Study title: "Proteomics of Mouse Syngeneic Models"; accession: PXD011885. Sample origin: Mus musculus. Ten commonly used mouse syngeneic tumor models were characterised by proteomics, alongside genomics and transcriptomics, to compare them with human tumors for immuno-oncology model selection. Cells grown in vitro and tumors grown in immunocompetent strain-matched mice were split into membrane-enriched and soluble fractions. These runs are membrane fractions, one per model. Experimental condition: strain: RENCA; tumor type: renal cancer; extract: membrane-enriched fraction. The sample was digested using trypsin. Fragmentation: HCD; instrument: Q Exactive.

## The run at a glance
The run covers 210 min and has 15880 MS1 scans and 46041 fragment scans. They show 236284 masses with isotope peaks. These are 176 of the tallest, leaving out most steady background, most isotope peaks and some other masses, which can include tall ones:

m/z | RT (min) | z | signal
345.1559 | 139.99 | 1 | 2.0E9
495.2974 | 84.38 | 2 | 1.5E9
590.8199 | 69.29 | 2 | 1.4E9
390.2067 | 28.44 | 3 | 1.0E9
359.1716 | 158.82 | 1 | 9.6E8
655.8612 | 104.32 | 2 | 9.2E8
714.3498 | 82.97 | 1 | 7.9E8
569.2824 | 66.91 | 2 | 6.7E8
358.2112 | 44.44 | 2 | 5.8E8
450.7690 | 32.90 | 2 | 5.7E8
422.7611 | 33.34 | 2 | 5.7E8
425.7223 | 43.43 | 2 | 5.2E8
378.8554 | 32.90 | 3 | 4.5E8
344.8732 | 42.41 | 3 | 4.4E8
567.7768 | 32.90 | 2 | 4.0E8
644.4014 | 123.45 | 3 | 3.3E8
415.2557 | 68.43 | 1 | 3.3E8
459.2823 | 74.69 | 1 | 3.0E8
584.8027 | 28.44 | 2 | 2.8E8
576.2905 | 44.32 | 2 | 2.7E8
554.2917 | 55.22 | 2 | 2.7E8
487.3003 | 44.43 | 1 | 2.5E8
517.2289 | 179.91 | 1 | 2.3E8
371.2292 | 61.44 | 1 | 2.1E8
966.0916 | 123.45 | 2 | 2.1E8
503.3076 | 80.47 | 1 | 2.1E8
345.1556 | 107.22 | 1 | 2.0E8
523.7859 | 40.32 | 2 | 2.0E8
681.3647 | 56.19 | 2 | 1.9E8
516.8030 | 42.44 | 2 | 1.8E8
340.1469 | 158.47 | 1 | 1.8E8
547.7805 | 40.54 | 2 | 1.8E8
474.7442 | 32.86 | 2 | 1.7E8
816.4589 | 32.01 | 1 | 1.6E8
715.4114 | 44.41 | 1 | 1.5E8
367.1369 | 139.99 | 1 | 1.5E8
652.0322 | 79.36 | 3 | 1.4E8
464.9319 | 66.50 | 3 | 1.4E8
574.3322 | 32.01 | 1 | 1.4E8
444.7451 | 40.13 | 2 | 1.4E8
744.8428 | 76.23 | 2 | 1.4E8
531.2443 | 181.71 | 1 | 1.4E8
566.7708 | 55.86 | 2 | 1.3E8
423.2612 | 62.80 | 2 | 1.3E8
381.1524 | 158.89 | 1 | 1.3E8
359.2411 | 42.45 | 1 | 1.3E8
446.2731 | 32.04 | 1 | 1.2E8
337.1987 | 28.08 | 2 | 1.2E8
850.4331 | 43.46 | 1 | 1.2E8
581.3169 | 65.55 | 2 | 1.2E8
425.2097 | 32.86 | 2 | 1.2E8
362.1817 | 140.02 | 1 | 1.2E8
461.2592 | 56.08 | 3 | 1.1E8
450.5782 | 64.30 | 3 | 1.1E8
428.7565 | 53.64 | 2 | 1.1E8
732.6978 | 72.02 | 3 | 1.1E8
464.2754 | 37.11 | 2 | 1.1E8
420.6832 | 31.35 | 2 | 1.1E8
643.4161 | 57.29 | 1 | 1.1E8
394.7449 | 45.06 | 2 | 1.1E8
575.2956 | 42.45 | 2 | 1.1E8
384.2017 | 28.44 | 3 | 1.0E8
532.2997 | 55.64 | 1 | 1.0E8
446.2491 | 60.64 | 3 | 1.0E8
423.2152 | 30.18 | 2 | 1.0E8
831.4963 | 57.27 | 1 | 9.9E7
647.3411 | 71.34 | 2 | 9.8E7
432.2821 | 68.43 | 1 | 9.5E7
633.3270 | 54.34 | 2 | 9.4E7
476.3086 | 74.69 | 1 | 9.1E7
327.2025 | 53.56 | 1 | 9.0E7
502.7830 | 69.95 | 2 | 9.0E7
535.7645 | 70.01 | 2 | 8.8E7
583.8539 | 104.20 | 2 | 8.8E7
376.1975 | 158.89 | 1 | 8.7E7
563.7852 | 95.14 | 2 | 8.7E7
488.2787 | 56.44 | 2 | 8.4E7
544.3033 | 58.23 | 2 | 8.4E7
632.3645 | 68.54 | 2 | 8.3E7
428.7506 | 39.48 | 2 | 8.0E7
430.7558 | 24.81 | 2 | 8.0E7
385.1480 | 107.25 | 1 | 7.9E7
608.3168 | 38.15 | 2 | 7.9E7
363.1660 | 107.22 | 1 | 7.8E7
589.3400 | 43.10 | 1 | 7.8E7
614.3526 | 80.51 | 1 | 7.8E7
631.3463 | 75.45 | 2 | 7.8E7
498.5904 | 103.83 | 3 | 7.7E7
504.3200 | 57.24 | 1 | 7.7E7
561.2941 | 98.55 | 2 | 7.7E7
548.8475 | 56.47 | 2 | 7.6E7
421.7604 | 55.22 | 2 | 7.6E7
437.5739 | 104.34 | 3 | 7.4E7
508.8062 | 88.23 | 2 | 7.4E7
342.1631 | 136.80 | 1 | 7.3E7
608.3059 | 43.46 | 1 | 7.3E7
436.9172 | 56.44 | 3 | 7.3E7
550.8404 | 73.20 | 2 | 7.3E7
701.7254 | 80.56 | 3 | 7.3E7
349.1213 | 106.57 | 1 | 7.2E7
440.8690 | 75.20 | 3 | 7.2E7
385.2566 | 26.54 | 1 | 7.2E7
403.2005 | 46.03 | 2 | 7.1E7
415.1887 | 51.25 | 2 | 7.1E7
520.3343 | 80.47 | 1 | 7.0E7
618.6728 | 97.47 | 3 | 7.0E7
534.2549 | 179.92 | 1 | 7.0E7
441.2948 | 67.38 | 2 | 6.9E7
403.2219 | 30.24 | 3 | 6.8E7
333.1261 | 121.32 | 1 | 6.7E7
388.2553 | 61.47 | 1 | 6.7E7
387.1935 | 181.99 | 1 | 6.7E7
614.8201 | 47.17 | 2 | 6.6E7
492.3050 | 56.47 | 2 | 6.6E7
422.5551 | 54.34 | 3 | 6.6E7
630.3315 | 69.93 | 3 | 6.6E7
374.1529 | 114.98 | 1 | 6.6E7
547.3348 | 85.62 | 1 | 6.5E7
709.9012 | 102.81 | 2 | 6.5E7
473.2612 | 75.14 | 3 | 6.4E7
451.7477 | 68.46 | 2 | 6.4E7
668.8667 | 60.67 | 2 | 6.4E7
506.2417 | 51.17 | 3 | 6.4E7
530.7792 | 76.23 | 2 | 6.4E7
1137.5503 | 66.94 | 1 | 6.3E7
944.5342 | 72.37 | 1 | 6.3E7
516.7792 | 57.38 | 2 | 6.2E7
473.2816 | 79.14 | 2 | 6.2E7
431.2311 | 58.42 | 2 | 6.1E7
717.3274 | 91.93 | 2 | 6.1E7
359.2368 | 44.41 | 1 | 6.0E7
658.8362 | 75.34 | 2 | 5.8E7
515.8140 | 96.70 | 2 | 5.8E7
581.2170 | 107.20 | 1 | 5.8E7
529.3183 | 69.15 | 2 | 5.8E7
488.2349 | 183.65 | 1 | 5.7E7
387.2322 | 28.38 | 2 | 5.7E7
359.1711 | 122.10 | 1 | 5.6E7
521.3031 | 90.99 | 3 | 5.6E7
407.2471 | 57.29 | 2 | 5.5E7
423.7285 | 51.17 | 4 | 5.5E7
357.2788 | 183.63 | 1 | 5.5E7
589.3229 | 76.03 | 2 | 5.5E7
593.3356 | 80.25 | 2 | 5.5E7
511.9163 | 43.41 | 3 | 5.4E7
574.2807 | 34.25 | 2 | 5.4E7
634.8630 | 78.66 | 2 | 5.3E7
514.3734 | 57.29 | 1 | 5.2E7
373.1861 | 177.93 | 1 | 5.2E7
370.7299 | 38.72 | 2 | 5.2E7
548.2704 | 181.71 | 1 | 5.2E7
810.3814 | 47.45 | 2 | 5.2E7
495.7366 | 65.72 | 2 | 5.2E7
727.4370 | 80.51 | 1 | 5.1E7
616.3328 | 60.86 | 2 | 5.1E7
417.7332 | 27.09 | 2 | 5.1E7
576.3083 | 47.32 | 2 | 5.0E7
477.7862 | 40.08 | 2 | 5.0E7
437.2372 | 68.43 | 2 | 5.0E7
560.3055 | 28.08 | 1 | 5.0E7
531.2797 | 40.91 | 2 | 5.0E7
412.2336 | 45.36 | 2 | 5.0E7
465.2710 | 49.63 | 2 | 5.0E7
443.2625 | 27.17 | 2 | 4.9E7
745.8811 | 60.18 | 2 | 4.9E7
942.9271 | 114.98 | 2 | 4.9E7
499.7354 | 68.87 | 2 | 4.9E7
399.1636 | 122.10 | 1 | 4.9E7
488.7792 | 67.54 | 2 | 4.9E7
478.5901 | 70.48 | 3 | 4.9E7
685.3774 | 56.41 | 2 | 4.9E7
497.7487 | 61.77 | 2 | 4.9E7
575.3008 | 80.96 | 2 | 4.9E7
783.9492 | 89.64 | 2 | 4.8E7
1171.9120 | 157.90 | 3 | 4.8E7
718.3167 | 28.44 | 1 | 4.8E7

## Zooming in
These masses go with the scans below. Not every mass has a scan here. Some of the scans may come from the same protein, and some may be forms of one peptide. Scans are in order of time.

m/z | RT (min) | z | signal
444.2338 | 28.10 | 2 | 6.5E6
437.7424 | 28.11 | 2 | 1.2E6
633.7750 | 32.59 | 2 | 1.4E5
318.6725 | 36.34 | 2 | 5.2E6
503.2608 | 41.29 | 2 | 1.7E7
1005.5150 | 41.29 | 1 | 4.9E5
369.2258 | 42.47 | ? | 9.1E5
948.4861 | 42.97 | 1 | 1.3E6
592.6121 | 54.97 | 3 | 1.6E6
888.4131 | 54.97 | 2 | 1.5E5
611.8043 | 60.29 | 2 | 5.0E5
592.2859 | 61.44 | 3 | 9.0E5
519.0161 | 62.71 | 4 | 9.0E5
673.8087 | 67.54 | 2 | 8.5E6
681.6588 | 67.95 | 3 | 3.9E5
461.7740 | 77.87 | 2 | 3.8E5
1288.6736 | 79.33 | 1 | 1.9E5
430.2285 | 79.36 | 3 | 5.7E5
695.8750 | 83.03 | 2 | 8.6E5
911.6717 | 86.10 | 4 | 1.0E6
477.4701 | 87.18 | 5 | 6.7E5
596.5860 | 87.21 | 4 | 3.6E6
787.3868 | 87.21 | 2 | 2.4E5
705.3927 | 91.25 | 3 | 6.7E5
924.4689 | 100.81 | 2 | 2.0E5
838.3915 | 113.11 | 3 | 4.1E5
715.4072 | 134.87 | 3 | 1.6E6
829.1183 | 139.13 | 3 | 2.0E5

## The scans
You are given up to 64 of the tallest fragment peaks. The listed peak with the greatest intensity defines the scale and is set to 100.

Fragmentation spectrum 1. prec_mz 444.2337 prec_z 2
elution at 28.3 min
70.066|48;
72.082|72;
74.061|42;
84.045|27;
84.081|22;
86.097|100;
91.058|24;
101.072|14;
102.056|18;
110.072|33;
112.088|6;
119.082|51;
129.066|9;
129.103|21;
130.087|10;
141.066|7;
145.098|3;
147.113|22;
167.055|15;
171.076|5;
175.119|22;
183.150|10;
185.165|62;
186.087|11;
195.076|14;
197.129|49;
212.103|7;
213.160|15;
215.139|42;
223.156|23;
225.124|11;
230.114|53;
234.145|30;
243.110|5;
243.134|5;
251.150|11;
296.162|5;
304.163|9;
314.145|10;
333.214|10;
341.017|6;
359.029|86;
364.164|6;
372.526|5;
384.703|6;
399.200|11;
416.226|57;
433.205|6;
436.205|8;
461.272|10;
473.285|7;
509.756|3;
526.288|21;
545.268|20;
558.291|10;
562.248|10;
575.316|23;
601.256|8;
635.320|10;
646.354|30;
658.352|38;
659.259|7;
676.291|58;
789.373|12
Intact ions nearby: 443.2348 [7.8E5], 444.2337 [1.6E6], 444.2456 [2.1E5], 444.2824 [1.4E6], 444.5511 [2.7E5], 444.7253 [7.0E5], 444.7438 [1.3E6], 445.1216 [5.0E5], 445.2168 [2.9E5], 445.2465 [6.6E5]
Annotated peaks: 70.066 [imm P], 74.061 [a1], 84.045 [imm E-H2O], 86.097 [imm L/I], 101.072 [imm Q], 102.056 [imm E], 112.088 [imm R-NH3], 175.119 [y1], 212.103 [b2-H2O], 230.114 [b2], 384.703 [y7-H2O++], 399.200 [y4-NH3], 416.226 [y4], 545.268 [y5], 658.352 [y6]
Peptide: TQIEPGSR 0.99
Source protein: Peptidyl-tRNA hydrolase 2, mitochondrial (Ptrh2, Q8R2Y8)

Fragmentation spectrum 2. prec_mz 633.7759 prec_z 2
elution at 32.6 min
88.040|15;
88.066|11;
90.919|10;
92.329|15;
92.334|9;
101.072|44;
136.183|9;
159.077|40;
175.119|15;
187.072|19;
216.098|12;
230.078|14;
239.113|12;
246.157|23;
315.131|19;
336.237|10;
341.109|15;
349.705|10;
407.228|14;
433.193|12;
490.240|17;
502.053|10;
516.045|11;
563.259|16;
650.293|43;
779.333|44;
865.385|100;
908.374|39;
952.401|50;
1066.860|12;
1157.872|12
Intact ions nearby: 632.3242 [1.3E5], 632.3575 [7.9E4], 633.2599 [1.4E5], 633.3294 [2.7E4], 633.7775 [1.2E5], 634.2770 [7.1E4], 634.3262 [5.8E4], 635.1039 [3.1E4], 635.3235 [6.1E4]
Annotated peaks: 88.040 [a1], 101.072 [imm Q], 159.077 [a2], 175.119 [y1], 187.072 [b2], 216.098 [int QS], 315.131 [b3], 433.193 [y7++], 490.240 [y4], 865.385 [y7], 952.401 [y8]
Peptide: DAQSPYDNSNR 0.99
Source protein: Interleukin-6 receptor subunit alpha (Il6ra, P22272)
Further peaks fit a co-eluting peptide: DNQEESGMEAR (2+), giving 230.078 [b2], 246.157 [y2], 563.259 [y5], 650.293 [y6], 779.333 [y7], 908.374 [y8]

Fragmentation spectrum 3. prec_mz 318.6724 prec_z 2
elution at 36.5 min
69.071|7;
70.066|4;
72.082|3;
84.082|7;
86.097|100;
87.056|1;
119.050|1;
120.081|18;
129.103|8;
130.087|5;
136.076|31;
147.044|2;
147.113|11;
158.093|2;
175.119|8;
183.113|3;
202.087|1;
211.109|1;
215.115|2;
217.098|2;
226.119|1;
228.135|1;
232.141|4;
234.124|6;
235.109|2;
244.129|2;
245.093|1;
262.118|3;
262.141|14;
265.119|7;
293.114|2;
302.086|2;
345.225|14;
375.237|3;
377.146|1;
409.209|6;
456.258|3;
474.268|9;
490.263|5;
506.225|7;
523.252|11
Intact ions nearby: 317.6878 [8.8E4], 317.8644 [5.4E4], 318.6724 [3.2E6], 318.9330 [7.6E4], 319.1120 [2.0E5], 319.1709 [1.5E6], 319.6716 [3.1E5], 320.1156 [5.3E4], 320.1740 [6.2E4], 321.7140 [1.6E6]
Annotated peaks: nothing assigned
Peptide: unknown

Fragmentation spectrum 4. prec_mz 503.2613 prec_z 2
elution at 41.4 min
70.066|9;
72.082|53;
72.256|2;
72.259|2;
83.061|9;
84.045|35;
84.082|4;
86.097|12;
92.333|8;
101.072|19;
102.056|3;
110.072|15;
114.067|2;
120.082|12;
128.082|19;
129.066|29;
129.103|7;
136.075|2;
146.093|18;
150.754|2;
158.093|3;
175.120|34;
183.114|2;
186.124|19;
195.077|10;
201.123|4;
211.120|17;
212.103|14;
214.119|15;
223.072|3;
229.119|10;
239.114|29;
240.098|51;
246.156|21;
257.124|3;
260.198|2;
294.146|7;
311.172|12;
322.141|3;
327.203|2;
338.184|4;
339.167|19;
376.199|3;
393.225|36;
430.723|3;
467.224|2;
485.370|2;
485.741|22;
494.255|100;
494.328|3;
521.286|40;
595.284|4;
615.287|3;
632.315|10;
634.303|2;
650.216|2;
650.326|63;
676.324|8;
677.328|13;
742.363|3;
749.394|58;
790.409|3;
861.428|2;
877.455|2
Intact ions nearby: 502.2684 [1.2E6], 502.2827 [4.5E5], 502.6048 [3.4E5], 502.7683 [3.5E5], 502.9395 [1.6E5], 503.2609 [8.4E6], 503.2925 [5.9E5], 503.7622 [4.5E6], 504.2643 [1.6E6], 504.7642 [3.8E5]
Annotated peaks: 72.082 [imm V], 84.045 [imm E-H2O], 101.072 [a1], 102.056 [imm E], 120.082 [imm F], 158.093 [y1-NH3], 175.120 [y1], 201.123 [int VE-CO], 229.119 [int VE], 239.114 [b2-H2O], 240.098 [b2-NH3], 246.156 [y2], 257.124 [b2], 338.184 [b3-H2O], 339.167 [b3-NH3], 376.199 [y3-NH3], 393.225 [y3], 467.224 [b4-H2O], 494.255 [prec-H2O++], 521.286 [y4], 595.284 [b5-H2O], 632.315 [y5-H2O], 650.326 [y5], 749.394 [y6], 877.455 [y7]
Peptide: QQVEQFAR 0.99
Source protein: Serine hydroxymethyltransferase, mitochondrial (Shmt2, Q9CZN7)

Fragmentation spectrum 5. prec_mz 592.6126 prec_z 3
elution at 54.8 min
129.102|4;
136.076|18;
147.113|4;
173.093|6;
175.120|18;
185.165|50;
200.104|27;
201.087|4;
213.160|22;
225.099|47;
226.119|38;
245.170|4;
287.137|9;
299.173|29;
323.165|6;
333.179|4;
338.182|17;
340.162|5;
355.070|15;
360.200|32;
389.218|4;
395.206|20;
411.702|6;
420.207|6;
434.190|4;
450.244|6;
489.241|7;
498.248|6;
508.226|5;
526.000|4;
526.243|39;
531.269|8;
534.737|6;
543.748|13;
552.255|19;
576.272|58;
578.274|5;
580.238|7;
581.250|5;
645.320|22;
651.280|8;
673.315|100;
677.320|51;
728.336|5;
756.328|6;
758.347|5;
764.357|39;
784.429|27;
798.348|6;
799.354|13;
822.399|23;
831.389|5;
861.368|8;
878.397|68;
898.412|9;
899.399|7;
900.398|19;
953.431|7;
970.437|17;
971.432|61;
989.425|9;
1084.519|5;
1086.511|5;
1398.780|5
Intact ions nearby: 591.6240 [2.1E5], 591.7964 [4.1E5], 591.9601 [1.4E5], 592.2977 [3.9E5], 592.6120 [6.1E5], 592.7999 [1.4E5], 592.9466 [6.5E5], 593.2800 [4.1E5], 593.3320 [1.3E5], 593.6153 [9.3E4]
Annotated peaks: 173.093 [int EA-CO], 175.120 [y1], 201.087 [int EA], 225.099 [b2], 226.119 [int PQ], 338.182 [b3], 340.162 [int PQN], 360.200 [y3], 395.206 [b4], 489.241 [y4], 498.248 [a5], 508.226 [b5-H2O], 526.243 [b5], 543.748 [y10-NH3++], 552.255 [y10++], 576.272 [y5], 645.320 [a6], 673.315 [b6], 677.320 [y6], 764.357 [y7], 861.368 [y8-NH3], 878.397 [y8], 898.412 [b8], 989.425 [y9-NH3]
Peptide: SHLGMFPQNSTSEANR 0.99
Source protein: Peptidyl-tRNA hydrolase 2, mitochondrial (Ptrh2, Q8R2Y8)

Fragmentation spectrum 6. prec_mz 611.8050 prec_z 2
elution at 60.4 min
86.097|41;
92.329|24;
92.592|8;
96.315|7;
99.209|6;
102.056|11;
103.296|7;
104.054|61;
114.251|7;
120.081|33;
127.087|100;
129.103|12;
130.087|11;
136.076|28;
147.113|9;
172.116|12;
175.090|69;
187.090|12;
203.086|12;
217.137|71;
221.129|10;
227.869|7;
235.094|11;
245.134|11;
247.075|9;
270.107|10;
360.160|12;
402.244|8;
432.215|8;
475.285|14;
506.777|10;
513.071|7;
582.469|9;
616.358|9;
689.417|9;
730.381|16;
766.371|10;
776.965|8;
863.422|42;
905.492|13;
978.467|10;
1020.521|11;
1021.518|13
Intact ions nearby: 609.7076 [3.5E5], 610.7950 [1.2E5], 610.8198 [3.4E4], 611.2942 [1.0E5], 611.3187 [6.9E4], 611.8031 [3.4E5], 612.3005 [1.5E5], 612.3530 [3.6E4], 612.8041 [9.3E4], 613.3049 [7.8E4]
Annotated peaks: 86.097 [imm L/I], 104.054 [imm M], 129.103 [y1-H2O], 130.087 [y1-NH3], 147.113 [y1], 175.090 [a2], 203.086 [b2], 475.285 [y4], 689.417 [y6], 905.492 [y8], 1020.521 [y9], 1021.518 [y9 13C]
Peptide: AMDTDTLTQVK 0.99
Source protein: Plexin-D1 (Plxnd1, Q3UH93)

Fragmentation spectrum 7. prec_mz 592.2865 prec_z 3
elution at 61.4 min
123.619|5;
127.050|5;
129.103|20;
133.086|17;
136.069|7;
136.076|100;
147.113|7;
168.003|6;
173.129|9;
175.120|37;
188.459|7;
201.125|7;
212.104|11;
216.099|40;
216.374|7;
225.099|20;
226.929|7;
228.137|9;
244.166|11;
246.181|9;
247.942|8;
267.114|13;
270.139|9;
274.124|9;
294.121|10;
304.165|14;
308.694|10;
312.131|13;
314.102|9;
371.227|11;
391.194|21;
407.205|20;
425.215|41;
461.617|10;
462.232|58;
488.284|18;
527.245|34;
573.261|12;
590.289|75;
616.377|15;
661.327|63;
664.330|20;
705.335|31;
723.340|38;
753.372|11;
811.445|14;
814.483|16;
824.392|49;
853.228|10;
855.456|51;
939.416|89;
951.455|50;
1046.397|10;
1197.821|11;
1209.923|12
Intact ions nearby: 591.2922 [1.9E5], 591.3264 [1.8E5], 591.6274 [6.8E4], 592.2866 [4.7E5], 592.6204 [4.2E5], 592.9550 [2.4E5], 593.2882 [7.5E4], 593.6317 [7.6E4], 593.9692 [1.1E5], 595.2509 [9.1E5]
Annotated peaks: 136.076 [imm Y], 173.129 [int SL-CO], 175.120 [y1], 201.125 [int SL], 212.104 [int PN], 225.099 [b2], 294.121 [b3-H2O], 304.165 [y2], 312.131 [b3], 391.194 [y3], 407.205 [b4-H2O], 425.215 [b4], 462.232 [y4], 527.245 [int PNSLD], 573.261 [y5-NH3], 590.289 [y5], 661.327 [y6], 705.335 [b7-H2O], 723.340 [b7], 824.392 [y7], 939.416 [y8], 951.455 [b9]
Peptide: SHSLPNSLDYAQASER 0.99
Source protein: Regulator of microtubule dynamics protein 3 (Rmdn3, Q3UJU9)

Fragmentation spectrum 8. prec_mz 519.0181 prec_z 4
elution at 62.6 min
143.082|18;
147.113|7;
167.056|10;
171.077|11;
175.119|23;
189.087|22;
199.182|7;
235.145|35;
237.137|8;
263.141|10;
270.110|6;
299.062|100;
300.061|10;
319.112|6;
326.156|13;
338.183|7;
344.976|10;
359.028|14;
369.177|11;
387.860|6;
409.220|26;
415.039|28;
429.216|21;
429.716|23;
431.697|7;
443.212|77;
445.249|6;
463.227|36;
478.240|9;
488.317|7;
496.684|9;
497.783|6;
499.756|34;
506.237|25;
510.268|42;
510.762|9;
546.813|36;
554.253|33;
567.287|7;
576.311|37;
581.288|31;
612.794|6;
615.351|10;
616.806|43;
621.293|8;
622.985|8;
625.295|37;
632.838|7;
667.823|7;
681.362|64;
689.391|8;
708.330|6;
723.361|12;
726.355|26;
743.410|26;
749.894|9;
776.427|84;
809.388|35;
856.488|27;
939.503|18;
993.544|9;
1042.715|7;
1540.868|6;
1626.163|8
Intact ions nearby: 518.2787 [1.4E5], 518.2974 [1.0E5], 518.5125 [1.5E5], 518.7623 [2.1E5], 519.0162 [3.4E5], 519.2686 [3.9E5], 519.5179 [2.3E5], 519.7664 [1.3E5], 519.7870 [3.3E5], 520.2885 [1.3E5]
Annotated peaks: 147.113 [y1], 171.077 [b2-H2O], 189.087 [b2], 270.110 [int PGD], 338.183 [int SLH], 369.177 [int PGDV], 506.237 [int PGDVH], 546.813 [y10++], 615.351 [y6], 632.838 [y12++], 681.362 [y13++], 743.410 [y7], 749.894 [y14++], 809.388 [b8], 856.488 [y8], 993.544 [y9]
Peptide: STEGSLHPGDVHIQINSGPK 0.99
Source protein: E3 ubiquitin-protein ligase RNFT1 (Rnft1, Q9DCN7)

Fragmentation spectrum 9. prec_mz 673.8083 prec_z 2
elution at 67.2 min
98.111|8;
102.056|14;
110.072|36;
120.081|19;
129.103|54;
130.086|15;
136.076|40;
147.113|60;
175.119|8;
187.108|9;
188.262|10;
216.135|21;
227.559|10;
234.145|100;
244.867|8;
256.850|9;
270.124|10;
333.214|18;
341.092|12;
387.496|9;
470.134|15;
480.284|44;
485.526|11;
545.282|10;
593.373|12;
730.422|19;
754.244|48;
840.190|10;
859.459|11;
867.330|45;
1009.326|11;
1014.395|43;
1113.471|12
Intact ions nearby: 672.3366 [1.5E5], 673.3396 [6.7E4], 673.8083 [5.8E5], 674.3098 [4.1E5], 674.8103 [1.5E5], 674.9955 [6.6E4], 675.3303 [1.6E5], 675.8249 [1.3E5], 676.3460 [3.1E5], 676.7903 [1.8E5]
Annotated peaks: nothing assigned
Peptide: none found

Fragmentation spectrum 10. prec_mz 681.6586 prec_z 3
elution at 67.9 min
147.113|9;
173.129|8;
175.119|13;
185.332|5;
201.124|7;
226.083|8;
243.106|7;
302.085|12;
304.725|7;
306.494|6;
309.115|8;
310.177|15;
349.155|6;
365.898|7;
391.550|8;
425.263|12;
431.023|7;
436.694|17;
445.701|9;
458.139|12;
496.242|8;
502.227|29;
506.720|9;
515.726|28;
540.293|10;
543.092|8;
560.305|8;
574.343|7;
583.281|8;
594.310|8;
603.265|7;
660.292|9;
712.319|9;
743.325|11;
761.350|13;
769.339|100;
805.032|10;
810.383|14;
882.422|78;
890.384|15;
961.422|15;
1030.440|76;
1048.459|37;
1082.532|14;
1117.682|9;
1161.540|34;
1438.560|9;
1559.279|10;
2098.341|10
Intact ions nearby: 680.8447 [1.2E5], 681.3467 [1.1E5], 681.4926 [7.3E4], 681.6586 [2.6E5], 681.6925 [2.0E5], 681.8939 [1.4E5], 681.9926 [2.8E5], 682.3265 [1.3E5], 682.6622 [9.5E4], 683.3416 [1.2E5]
Annotated peaks: 147.113 [y1], 173.129 [int SI-CO], 201.124 [int SI], 243.106 [b4-NH3++], 310.177 [y2], 436.694 [b8-H2O++], 445.701 [b8++], 496.242 [y4], 502.227 [b4], 515.726 [b10-H2O++], 583.281 [y5], 603.265 [b5], 660.292 [b6], 712.319 [y6], 743.325 [b7-H2O], 761.350 [b7], 769.339 [y7], 882.422 [y8], 890.384 [b8], 961.422 [b9], 1030.440 [b10-H2O], 1048.459 [b10], 1082.532 [y10], 1161.540 [b11]
Peptide: RDTETGTEASILGESGEYK 0.99
Source protein: Peptidyl-tRNA hydrolase 2, mitochondrial (Ptrh2, Q8R2Y8)

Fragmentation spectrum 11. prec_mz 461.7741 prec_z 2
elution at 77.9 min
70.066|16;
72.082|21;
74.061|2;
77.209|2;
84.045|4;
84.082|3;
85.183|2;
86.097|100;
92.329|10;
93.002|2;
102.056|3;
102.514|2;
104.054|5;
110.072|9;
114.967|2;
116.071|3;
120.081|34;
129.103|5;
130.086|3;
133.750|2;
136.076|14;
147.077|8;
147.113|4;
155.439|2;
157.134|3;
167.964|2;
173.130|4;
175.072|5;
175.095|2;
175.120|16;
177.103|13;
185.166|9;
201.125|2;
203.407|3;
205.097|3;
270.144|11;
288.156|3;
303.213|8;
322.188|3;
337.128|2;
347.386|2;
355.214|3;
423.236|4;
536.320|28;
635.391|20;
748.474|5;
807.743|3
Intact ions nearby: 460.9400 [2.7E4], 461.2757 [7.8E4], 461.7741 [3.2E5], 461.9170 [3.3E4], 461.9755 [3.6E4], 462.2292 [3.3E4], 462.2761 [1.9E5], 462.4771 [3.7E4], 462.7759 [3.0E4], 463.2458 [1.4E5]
Annotated peaks: 72.082 [imm V], 74.061 [imm T], 86.097 [imm L/I], 120.081 [imm F], 147.077 [a2], 173.130 [int SI-CO], 175.072 [b2], 175.120 [y1], 201.125 [int SI], 270.144 [b3-H2O], 288.156 [b3], 322.188 [y2], 423.236 [y3], 536.320 [y4], 635.391 [y5], 748.474 [y6]
Peptide: SSIVLTFR 0.99
Source protein: Solute carrier family 25 member 44 (Slc25a44, Q8BGF9)

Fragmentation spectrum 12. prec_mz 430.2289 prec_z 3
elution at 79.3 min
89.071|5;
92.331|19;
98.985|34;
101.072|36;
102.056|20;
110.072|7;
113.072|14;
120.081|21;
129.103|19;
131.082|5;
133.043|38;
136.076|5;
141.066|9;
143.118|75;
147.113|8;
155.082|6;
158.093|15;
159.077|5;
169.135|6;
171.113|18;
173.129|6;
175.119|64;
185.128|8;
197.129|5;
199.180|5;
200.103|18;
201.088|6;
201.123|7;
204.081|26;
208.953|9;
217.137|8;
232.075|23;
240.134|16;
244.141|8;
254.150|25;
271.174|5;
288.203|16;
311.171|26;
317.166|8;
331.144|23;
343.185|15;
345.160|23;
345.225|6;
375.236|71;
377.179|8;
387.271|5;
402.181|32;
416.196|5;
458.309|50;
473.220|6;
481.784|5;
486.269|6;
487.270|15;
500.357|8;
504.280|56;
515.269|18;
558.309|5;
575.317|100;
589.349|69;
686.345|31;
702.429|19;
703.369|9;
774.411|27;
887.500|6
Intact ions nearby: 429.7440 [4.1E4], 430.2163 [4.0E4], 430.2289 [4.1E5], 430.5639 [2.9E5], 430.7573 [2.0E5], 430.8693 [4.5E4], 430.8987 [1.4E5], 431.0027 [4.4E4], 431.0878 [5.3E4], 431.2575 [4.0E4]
Annotated peaks: 101.072 [imm Q], 102.056 [imm E], 133.043 [imm C(cam)], 143.118 [a2], 158.093 [y1-NH3], 171.113 [b2], 173.129 [int SL-CO], 175.119 [y1], 185.128 [int AI], 200.103 [int AQ], 201.088 [int AE], 201.123 [int SL], 204.081 [int C[Carbamidomethyl]A-CO], 232.075 [int C[Carbamidomethyl]A], 271.174 [y2-NH3], 288.203 [y2], 331.144 [b3], 343.185 [y6-H2O++], 345.160 [int LC[Carbamidomethyl]A], 375.236 [y3], 402.181 [b4], 416.196 [int C[Carbamidomethyl]AIA], 486.269 [y4-H2O], 487.270 [a5], 504.280 [y4], 515.269 [b5], 575.317 [y5], 686.345 [y6-NH3], 703.369 [y6], 774.411 [y7], 887.500 [y8]
Peptide: GLC[Carbamidomethyl]AIAQAESLR 0.99
Source protein: Small ribosomal subunit protein uS3 (Rps3, P62908)

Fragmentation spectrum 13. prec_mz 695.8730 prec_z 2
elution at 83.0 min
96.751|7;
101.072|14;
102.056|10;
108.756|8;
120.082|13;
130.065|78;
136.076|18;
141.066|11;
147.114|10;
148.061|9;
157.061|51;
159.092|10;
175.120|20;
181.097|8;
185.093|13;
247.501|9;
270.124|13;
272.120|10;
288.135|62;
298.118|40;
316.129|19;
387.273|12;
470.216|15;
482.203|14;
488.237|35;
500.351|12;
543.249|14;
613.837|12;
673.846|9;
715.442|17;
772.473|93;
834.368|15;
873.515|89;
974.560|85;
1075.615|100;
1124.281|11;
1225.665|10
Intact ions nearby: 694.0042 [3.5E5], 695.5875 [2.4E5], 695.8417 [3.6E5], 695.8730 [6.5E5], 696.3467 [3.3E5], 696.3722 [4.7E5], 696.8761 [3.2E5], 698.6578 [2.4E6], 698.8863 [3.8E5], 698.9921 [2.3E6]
Annotated peaks: 102.056 [a1], 159.092 [imm W], 175.120 [y1], 288.135 [a2], 298.118 [b2-H2O], 316.129 [b2], 387.273 [y3], 500.351 [y4], 715.442 [y6], 772.473 [y7], 873.515 [y8], 974.560 [y9], 1075.615 [y10]
Peptide: EWTTTGNTLVLR 0.99
Source protein: Interleukin-6 receptor subunit alpha (Il6ra, P22272)

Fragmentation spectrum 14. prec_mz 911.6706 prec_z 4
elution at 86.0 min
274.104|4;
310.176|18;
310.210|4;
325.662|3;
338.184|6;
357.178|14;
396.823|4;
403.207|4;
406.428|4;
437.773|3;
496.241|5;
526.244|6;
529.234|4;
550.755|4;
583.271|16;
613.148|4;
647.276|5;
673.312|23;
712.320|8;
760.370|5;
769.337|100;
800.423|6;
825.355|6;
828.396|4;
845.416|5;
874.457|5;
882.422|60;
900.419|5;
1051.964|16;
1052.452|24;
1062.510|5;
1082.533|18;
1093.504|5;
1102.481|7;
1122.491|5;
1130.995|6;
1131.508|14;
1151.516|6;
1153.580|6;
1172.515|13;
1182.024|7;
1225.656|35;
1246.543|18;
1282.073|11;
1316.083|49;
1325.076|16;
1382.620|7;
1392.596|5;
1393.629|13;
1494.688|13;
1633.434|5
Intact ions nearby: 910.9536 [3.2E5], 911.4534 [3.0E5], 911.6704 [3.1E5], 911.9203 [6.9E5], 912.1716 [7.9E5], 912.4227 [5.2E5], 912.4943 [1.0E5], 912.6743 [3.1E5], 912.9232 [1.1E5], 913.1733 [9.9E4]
Relative to scan 10, this peptide measures about 1600.70 Da heavier. The peaks in common include that scan's y2, y4, y5, y6, y7, y8 and y10.
Annotated peaks: 274.104 [int GES], 310.176 [y2], 338.184 [b3], 496.241 [y4], 526.244 [b5], 583.271 [y5], 673.312 [b6], 712.320 [y6], 769.337 [y7], 882.422 [y8], 1051.964 [b19++], 1082.533 [y10], 1102.481 [b20++], 1122.491 [b21-NH3++], 1130.995 [b21++], 1153.580 [y11], 1172.515 [b22-H2O++], 1316.083 [b25-H2O++], 1325.076 [b25++]
Peptide: SHLGMFPQNSTSEANRDTETGTEASILGESGEYK 0.90
Source protein: Peptidyl-tRNA hydrolase 2, mitochondrial (Ptrh2, Q8R2Y8)

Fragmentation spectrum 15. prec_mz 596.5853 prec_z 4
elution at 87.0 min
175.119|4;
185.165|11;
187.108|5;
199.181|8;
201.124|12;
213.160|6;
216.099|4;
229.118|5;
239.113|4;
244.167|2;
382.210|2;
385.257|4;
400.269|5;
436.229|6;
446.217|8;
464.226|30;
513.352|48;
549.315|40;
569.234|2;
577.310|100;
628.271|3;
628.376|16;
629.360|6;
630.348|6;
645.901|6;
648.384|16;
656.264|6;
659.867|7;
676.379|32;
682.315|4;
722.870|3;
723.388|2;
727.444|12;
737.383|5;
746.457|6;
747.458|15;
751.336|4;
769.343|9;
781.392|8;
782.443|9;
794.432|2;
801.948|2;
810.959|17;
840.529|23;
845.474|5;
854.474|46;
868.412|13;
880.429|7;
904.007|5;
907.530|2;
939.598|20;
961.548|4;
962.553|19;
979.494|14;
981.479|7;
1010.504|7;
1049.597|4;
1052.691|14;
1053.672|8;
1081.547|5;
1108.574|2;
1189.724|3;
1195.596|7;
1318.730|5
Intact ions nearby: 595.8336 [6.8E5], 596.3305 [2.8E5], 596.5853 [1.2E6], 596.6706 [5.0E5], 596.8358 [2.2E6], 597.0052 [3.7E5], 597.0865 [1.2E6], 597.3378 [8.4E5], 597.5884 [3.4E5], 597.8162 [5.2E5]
Annotated peaks: 185.165 [int LV-CO], 187.108 [int VS], 201.124 [int SL], 213.160 [int LV], 216.099 [int GGT], 229.118 [int DL], 239.113 [int TH], 244.167 [y2], 382.210 [b7++], 400.269 [y3], 436.229 [a4], 446.217 [b4-H2O], 464.226 [b4], 513.352 [y4], 549.315 [a5], 577.310 [b5], 628.376 [y5], 645.901 [y11++], 648.384 [a6], 676.379 [b6], 722.870 [b14++], 727.444 [y6], 782.443 [y14++], 801.948 [y15-H2O++], 810.959 [y15++], 840.529 [y7], 845.474 [y16-H2O++], 854.474 [y16++], 904.007 [y17++], 939.598 [y8], 1052.691 [y9]
Peptide: RGYSLVSGGTDTHLVLVDLRPK 0.99
Source protein: Serine hydroxymethyltransferase, mitochondrial (Shmt2, Q9CZN7)

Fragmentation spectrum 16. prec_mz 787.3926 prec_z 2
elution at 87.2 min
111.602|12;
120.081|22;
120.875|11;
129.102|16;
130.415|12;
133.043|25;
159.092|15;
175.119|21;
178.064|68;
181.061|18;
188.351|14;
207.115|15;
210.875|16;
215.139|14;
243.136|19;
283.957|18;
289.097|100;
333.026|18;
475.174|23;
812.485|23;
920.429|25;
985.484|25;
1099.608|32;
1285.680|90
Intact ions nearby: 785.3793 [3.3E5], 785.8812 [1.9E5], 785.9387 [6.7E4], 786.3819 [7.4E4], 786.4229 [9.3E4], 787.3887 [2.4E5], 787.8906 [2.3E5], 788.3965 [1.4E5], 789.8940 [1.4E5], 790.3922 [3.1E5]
Annotated peaks: 129.102 [y1-H2O], 133.043 [a1], 159.092 [imm W], 289.097 [b2], 475.174 [b3], 812.485 [y8], 1099.608 [y11], 1285.680 [y12]
Peptide: C[Carbamidomethyl]QWSEADAPLAVVK 0.60; else something else 0.40
Source protein: Scaffold attachment factor B2 (Safb2, Q80YR5) (or a close relative), if the peptide is right

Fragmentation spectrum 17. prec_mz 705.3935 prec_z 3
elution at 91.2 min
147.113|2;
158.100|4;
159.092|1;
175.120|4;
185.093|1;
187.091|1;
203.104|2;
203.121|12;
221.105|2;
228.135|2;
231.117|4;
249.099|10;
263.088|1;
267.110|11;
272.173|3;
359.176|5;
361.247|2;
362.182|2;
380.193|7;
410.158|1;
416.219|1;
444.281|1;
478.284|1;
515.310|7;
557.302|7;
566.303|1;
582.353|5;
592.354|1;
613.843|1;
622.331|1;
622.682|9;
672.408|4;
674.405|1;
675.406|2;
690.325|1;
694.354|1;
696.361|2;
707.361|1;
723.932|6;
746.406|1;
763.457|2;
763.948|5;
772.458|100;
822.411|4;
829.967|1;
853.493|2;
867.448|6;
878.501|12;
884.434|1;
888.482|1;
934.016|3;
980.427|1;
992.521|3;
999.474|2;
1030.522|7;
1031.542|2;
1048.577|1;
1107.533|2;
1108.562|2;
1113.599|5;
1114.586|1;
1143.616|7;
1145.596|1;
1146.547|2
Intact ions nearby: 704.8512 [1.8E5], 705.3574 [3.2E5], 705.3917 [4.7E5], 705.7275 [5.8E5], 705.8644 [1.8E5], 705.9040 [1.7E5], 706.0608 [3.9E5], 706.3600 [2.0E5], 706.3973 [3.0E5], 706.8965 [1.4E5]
Annotated peaks: 175.120 [y1], 203.121 [a2], 228.135 [int VQ], 231.117 [b2], 272.173 [y2], 359.176 [b3], 380.193 [int PPAN], 582.353 [y5], 675.406 [y13++], 723.932 [y14++], 763.457 [y15-H2O++], 763.948 [y15-NH3++], 772.458 [y15++], 829.967 [y16++], 878.501 [y17++], 934.016 [y18-NH3++]
Peptide: MVQPDPPANLVVSAIPGRPR 0.99
Source protein: Interleukin-6 receptor subunit alpha (Il6ra, P22272)

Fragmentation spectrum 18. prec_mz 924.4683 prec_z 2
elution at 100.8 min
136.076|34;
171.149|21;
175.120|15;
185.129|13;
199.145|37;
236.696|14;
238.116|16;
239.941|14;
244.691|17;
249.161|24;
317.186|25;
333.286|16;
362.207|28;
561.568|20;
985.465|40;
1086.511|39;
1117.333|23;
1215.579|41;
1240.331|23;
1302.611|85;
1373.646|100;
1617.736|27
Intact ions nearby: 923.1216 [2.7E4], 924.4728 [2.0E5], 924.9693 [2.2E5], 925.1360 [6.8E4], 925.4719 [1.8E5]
Annotated peaks: 136.076 [imm Y], 171.149 [a2], 175.120 [y1], 185.129 [int LA], 199.145 [b2], 362.207 [b3], 985.465 [y8], 1086.511 [y9], 1215.579 [y10], 1302.611 [y11], 1373.646 [y12]
Peptide: VVYLASETFNYSAIDR 0.99
Source protein: Phosphatidylinositol 4-kinase type 2-alpha (Pi4k2a, Q2TBE6)

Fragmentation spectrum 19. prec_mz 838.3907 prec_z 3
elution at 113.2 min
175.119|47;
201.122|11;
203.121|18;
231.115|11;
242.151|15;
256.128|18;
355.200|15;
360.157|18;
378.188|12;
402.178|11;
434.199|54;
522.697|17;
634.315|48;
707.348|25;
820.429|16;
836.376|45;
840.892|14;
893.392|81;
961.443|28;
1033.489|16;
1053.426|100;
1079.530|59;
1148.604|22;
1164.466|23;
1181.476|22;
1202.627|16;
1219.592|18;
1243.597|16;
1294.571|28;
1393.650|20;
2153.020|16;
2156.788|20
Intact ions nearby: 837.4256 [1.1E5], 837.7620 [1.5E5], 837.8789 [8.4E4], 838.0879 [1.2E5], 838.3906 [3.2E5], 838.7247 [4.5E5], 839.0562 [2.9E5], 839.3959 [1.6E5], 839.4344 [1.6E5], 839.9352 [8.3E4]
Annotated peaks: 175.119 [y1], 201.122 [int SL], 203.121 [a2], 231.115 [b2], 242.151 [int LQ], 256.128 [int PSA], 355.200 [int PSAV], 360.157 [b3], 402.178 [int LQC[Carbamidomethyl]], 434.199 [y4], 634.315 [y6], 836.376 [y8], 893.392 [y9], 1053.426 [y10], 1164.466 [y11-NH3], 1181.476 [y11], 1219.592 [b11], 1294.571 [y12], 1393.650 [y13]
Peptide: VMEMFQPSAVVLQC[Carbamidomethyl]GSDSLSGDR 0.99
Source protein: Histone deacetylase 1 (Hdac1, O09106)

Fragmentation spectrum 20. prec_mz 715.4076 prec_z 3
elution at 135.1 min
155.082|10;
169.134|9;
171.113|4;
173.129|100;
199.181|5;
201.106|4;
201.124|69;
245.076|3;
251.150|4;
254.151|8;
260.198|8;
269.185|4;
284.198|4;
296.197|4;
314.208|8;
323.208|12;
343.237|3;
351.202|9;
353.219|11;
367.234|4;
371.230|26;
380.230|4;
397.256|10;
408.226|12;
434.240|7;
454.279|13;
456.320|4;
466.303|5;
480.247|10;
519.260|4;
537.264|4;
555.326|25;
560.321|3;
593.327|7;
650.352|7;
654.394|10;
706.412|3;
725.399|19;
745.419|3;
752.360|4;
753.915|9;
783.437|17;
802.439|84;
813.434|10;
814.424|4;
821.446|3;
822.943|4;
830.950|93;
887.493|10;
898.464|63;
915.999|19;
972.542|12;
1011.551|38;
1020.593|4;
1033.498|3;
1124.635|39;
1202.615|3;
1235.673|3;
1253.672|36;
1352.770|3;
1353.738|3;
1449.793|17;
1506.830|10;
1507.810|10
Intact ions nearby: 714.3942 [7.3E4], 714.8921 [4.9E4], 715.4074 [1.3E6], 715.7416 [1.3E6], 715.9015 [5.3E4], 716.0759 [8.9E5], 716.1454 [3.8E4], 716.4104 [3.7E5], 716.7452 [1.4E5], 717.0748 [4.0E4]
Annotated peaks: 155.082 [int GP], 171.113 [int LG], 173.129 [a2], 201.124 [b2], 245.076 [int DE], 251.150 [int HL], 254.151 [int GPV], 260.198 [y2], 284.198 [int LGI], 296.197 [b3-H2O], 314.208 [b3], 343.237 [a4], 351.202 [int PGPV], 353.219 [b4-H2O], 371.230 [b4], 380.230 [y3-NH3], 397.256 [y3], 454.279 [y4], 466.303 [b5-H2O], 480.247 [int PGPVE], 555.326 [y5], 593.327 [int PGPVEL], 654.394 [y6], 725.399 [y13++], 753.915 [y14++], 783.437 [y7], 802.439 [y15++], 830.950 [y16++], 887.493 [y17++], 898.464 [y8], 915.999 [y18++], 972.542 [y19++], 1011.551 [y9], 1124.635 [y10], 1235.673 [y11-H2O], 1253.672 [y11], 1449.793 [y13], 1506.830 [y14]
Peptide: TVLGIGPGPVELIDEVTGHLK 0.99
Source protein: Peptidyl-tRNA hydrolase 2, mitochondrial (Ptrh2, Q8R2Y8)

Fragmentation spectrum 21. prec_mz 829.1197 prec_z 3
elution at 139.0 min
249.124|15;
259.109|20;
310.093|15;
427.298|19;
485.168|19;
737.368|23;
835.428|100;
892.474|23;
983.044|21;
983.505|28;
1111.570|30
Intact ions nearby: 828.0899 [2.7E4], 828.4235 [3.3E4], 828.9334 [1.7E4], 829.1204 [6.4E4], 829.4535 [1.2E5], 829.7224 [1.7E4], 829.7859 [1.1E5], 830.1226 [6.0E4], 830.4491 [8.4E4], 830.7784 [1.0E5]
Annotated peaks: 249.124 [a2], 259.109 [b2-H2O], 737.368 [y12++], 835.428 [y14++], 983.505 [y8], 1111.570 [y9]
Peptide: EFTVLLLPVAQYQC[Carbamidomethyl]VIHDALR 0.60; else something else 0.40
Source protein: Interleukin-6 receptor subunit alpha (Il6ra, P22272), if the peptide is right

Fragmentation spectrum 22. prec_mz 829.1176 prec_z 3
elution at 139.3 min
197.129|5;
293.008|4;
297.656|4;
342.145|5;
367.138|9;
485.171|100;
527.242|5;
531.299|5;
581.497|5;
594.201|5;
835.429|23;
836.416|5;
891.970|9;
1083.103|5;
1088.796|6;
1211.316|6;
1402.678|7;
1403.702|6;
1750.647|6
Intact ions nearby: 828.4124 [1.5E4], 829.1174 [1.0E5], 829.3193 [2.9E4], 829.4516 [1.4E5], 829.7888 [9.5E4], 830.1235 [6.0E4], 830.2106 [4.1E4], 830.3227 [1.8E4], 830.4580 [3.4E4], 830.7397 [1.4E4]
Annotated peaks: 297.656 [y5-NH3++], 835.429 [y14++], 891.970 [y15++], 1402.678 [y11]
Peptide: EFTVLLLPVAQYQC[Carbamidomethyl]VIHDALR 0.60; else something else 0.40
Source protein: Interleukin-6 receptor subunit alpha (Il6ra, P22272), if the peptide is right

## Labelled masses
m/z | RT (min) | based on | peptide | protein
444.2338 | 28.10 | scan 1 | TQIEPGSR | Ptrh2
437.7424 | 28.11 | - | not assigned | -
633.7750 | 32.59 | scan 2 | DAQSPYDNSNR | Il6ra
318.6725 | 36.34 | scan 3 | not assigned | -
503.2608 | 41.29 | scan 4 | QQVEQFAR | Shmt2
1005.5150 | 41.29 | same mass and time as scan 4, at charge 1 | QQVEQFAR | Shmt2
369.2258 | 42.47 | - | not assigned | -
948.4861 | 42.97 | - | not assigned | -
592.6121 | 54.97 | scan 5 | SHLGMFPQNSTSEANR | Ptrh2
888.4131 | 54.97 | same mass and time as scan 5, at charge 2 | SHLGMFPQNSTSEANR | Ptrh2
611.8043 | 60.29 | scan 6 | AMDTDTLTQVK | Plxnd1
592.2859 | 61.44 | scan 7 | SHSLPNSLDYAQASER | Rmdn3
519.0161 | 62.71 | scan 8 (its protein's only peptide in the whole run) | STEGSLHPGDVHIQINSGPK | Rnft1 (rests on one peptide)
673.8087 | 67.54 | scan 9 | not assigned | -
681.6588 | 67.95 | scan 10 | RDTETGTEASILGESGEYK | Ptrh2
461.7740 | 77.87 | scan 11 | SSIVLTFR | Slc25a44
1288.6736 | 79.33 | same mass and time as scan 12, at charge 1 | GLC[Carbamidomethyl]AIAQAESLR | Rps3
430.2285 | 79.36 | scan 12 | GLC[Carbamidomethyl]AIAQAESLR | Rps3
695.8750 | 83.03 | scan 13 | EWTTTGNTLVLR | Il6ra
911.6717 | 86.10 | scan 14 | SHLGMFPQNSTSEANRDTETGTEASILGESGEYK | Ptrh2
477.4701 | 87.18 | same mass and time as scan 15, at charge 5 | RGYSLVSGGTDTHLVLVDLRPK | Shmt2
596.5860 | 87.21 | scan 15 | RGYSLVSGGTDTHLVLVDLRPK | Shmt2
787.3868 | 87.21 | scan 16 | C[Carbamidomethyl]QWSEADAPLAVVK (uncertain) | Safb2 (or a close relative), if the peptide is right
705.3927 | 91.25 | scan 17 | MVQPDPPANLVVSAIPGRPR | Il6ra
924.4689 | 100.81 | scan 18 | VVYLASETFNYSAIDR | Pi4k2a
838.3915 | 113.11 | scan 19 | VMEMFQPSAVVLQC[Carbamidomethyl]GSDSLSGDR | Hdac1
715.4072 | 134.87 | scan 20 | TVLGIGPGPVELIDEVTGHLK | Ptrh2
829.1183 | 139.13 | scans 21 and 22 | EFTVLLLPVAQYQC[Carbamidomethyl]VIHDALR (uncertain) | Il6ra, if the peptide is right

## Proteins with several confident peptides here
- Scans 1, 5, 10, 14 and 20: 5 peptides of Peptidyl-tRNA hydrolase 2, mitochondrial (Ptrh2, Q8R2Y8). These scans cover residues 35-68 and 151-179 of its 181 residues.
- Scans 2, 13 and 17: 3 peptides of Interleukin-6 receptor subunit alpha (Il6ra, P22272). These scans cover residues 69-80, 210-229 and 444-454 of its 460 residues. Scans 21 and 22 may belong here too.
- Scans 4 and 15: 2 peptides of Serine hydroxymethyltransferase, mitochondrial (Shmt2, Q9CZN7). These scans cover residues 368-389 and 487-494 of its 504 residues.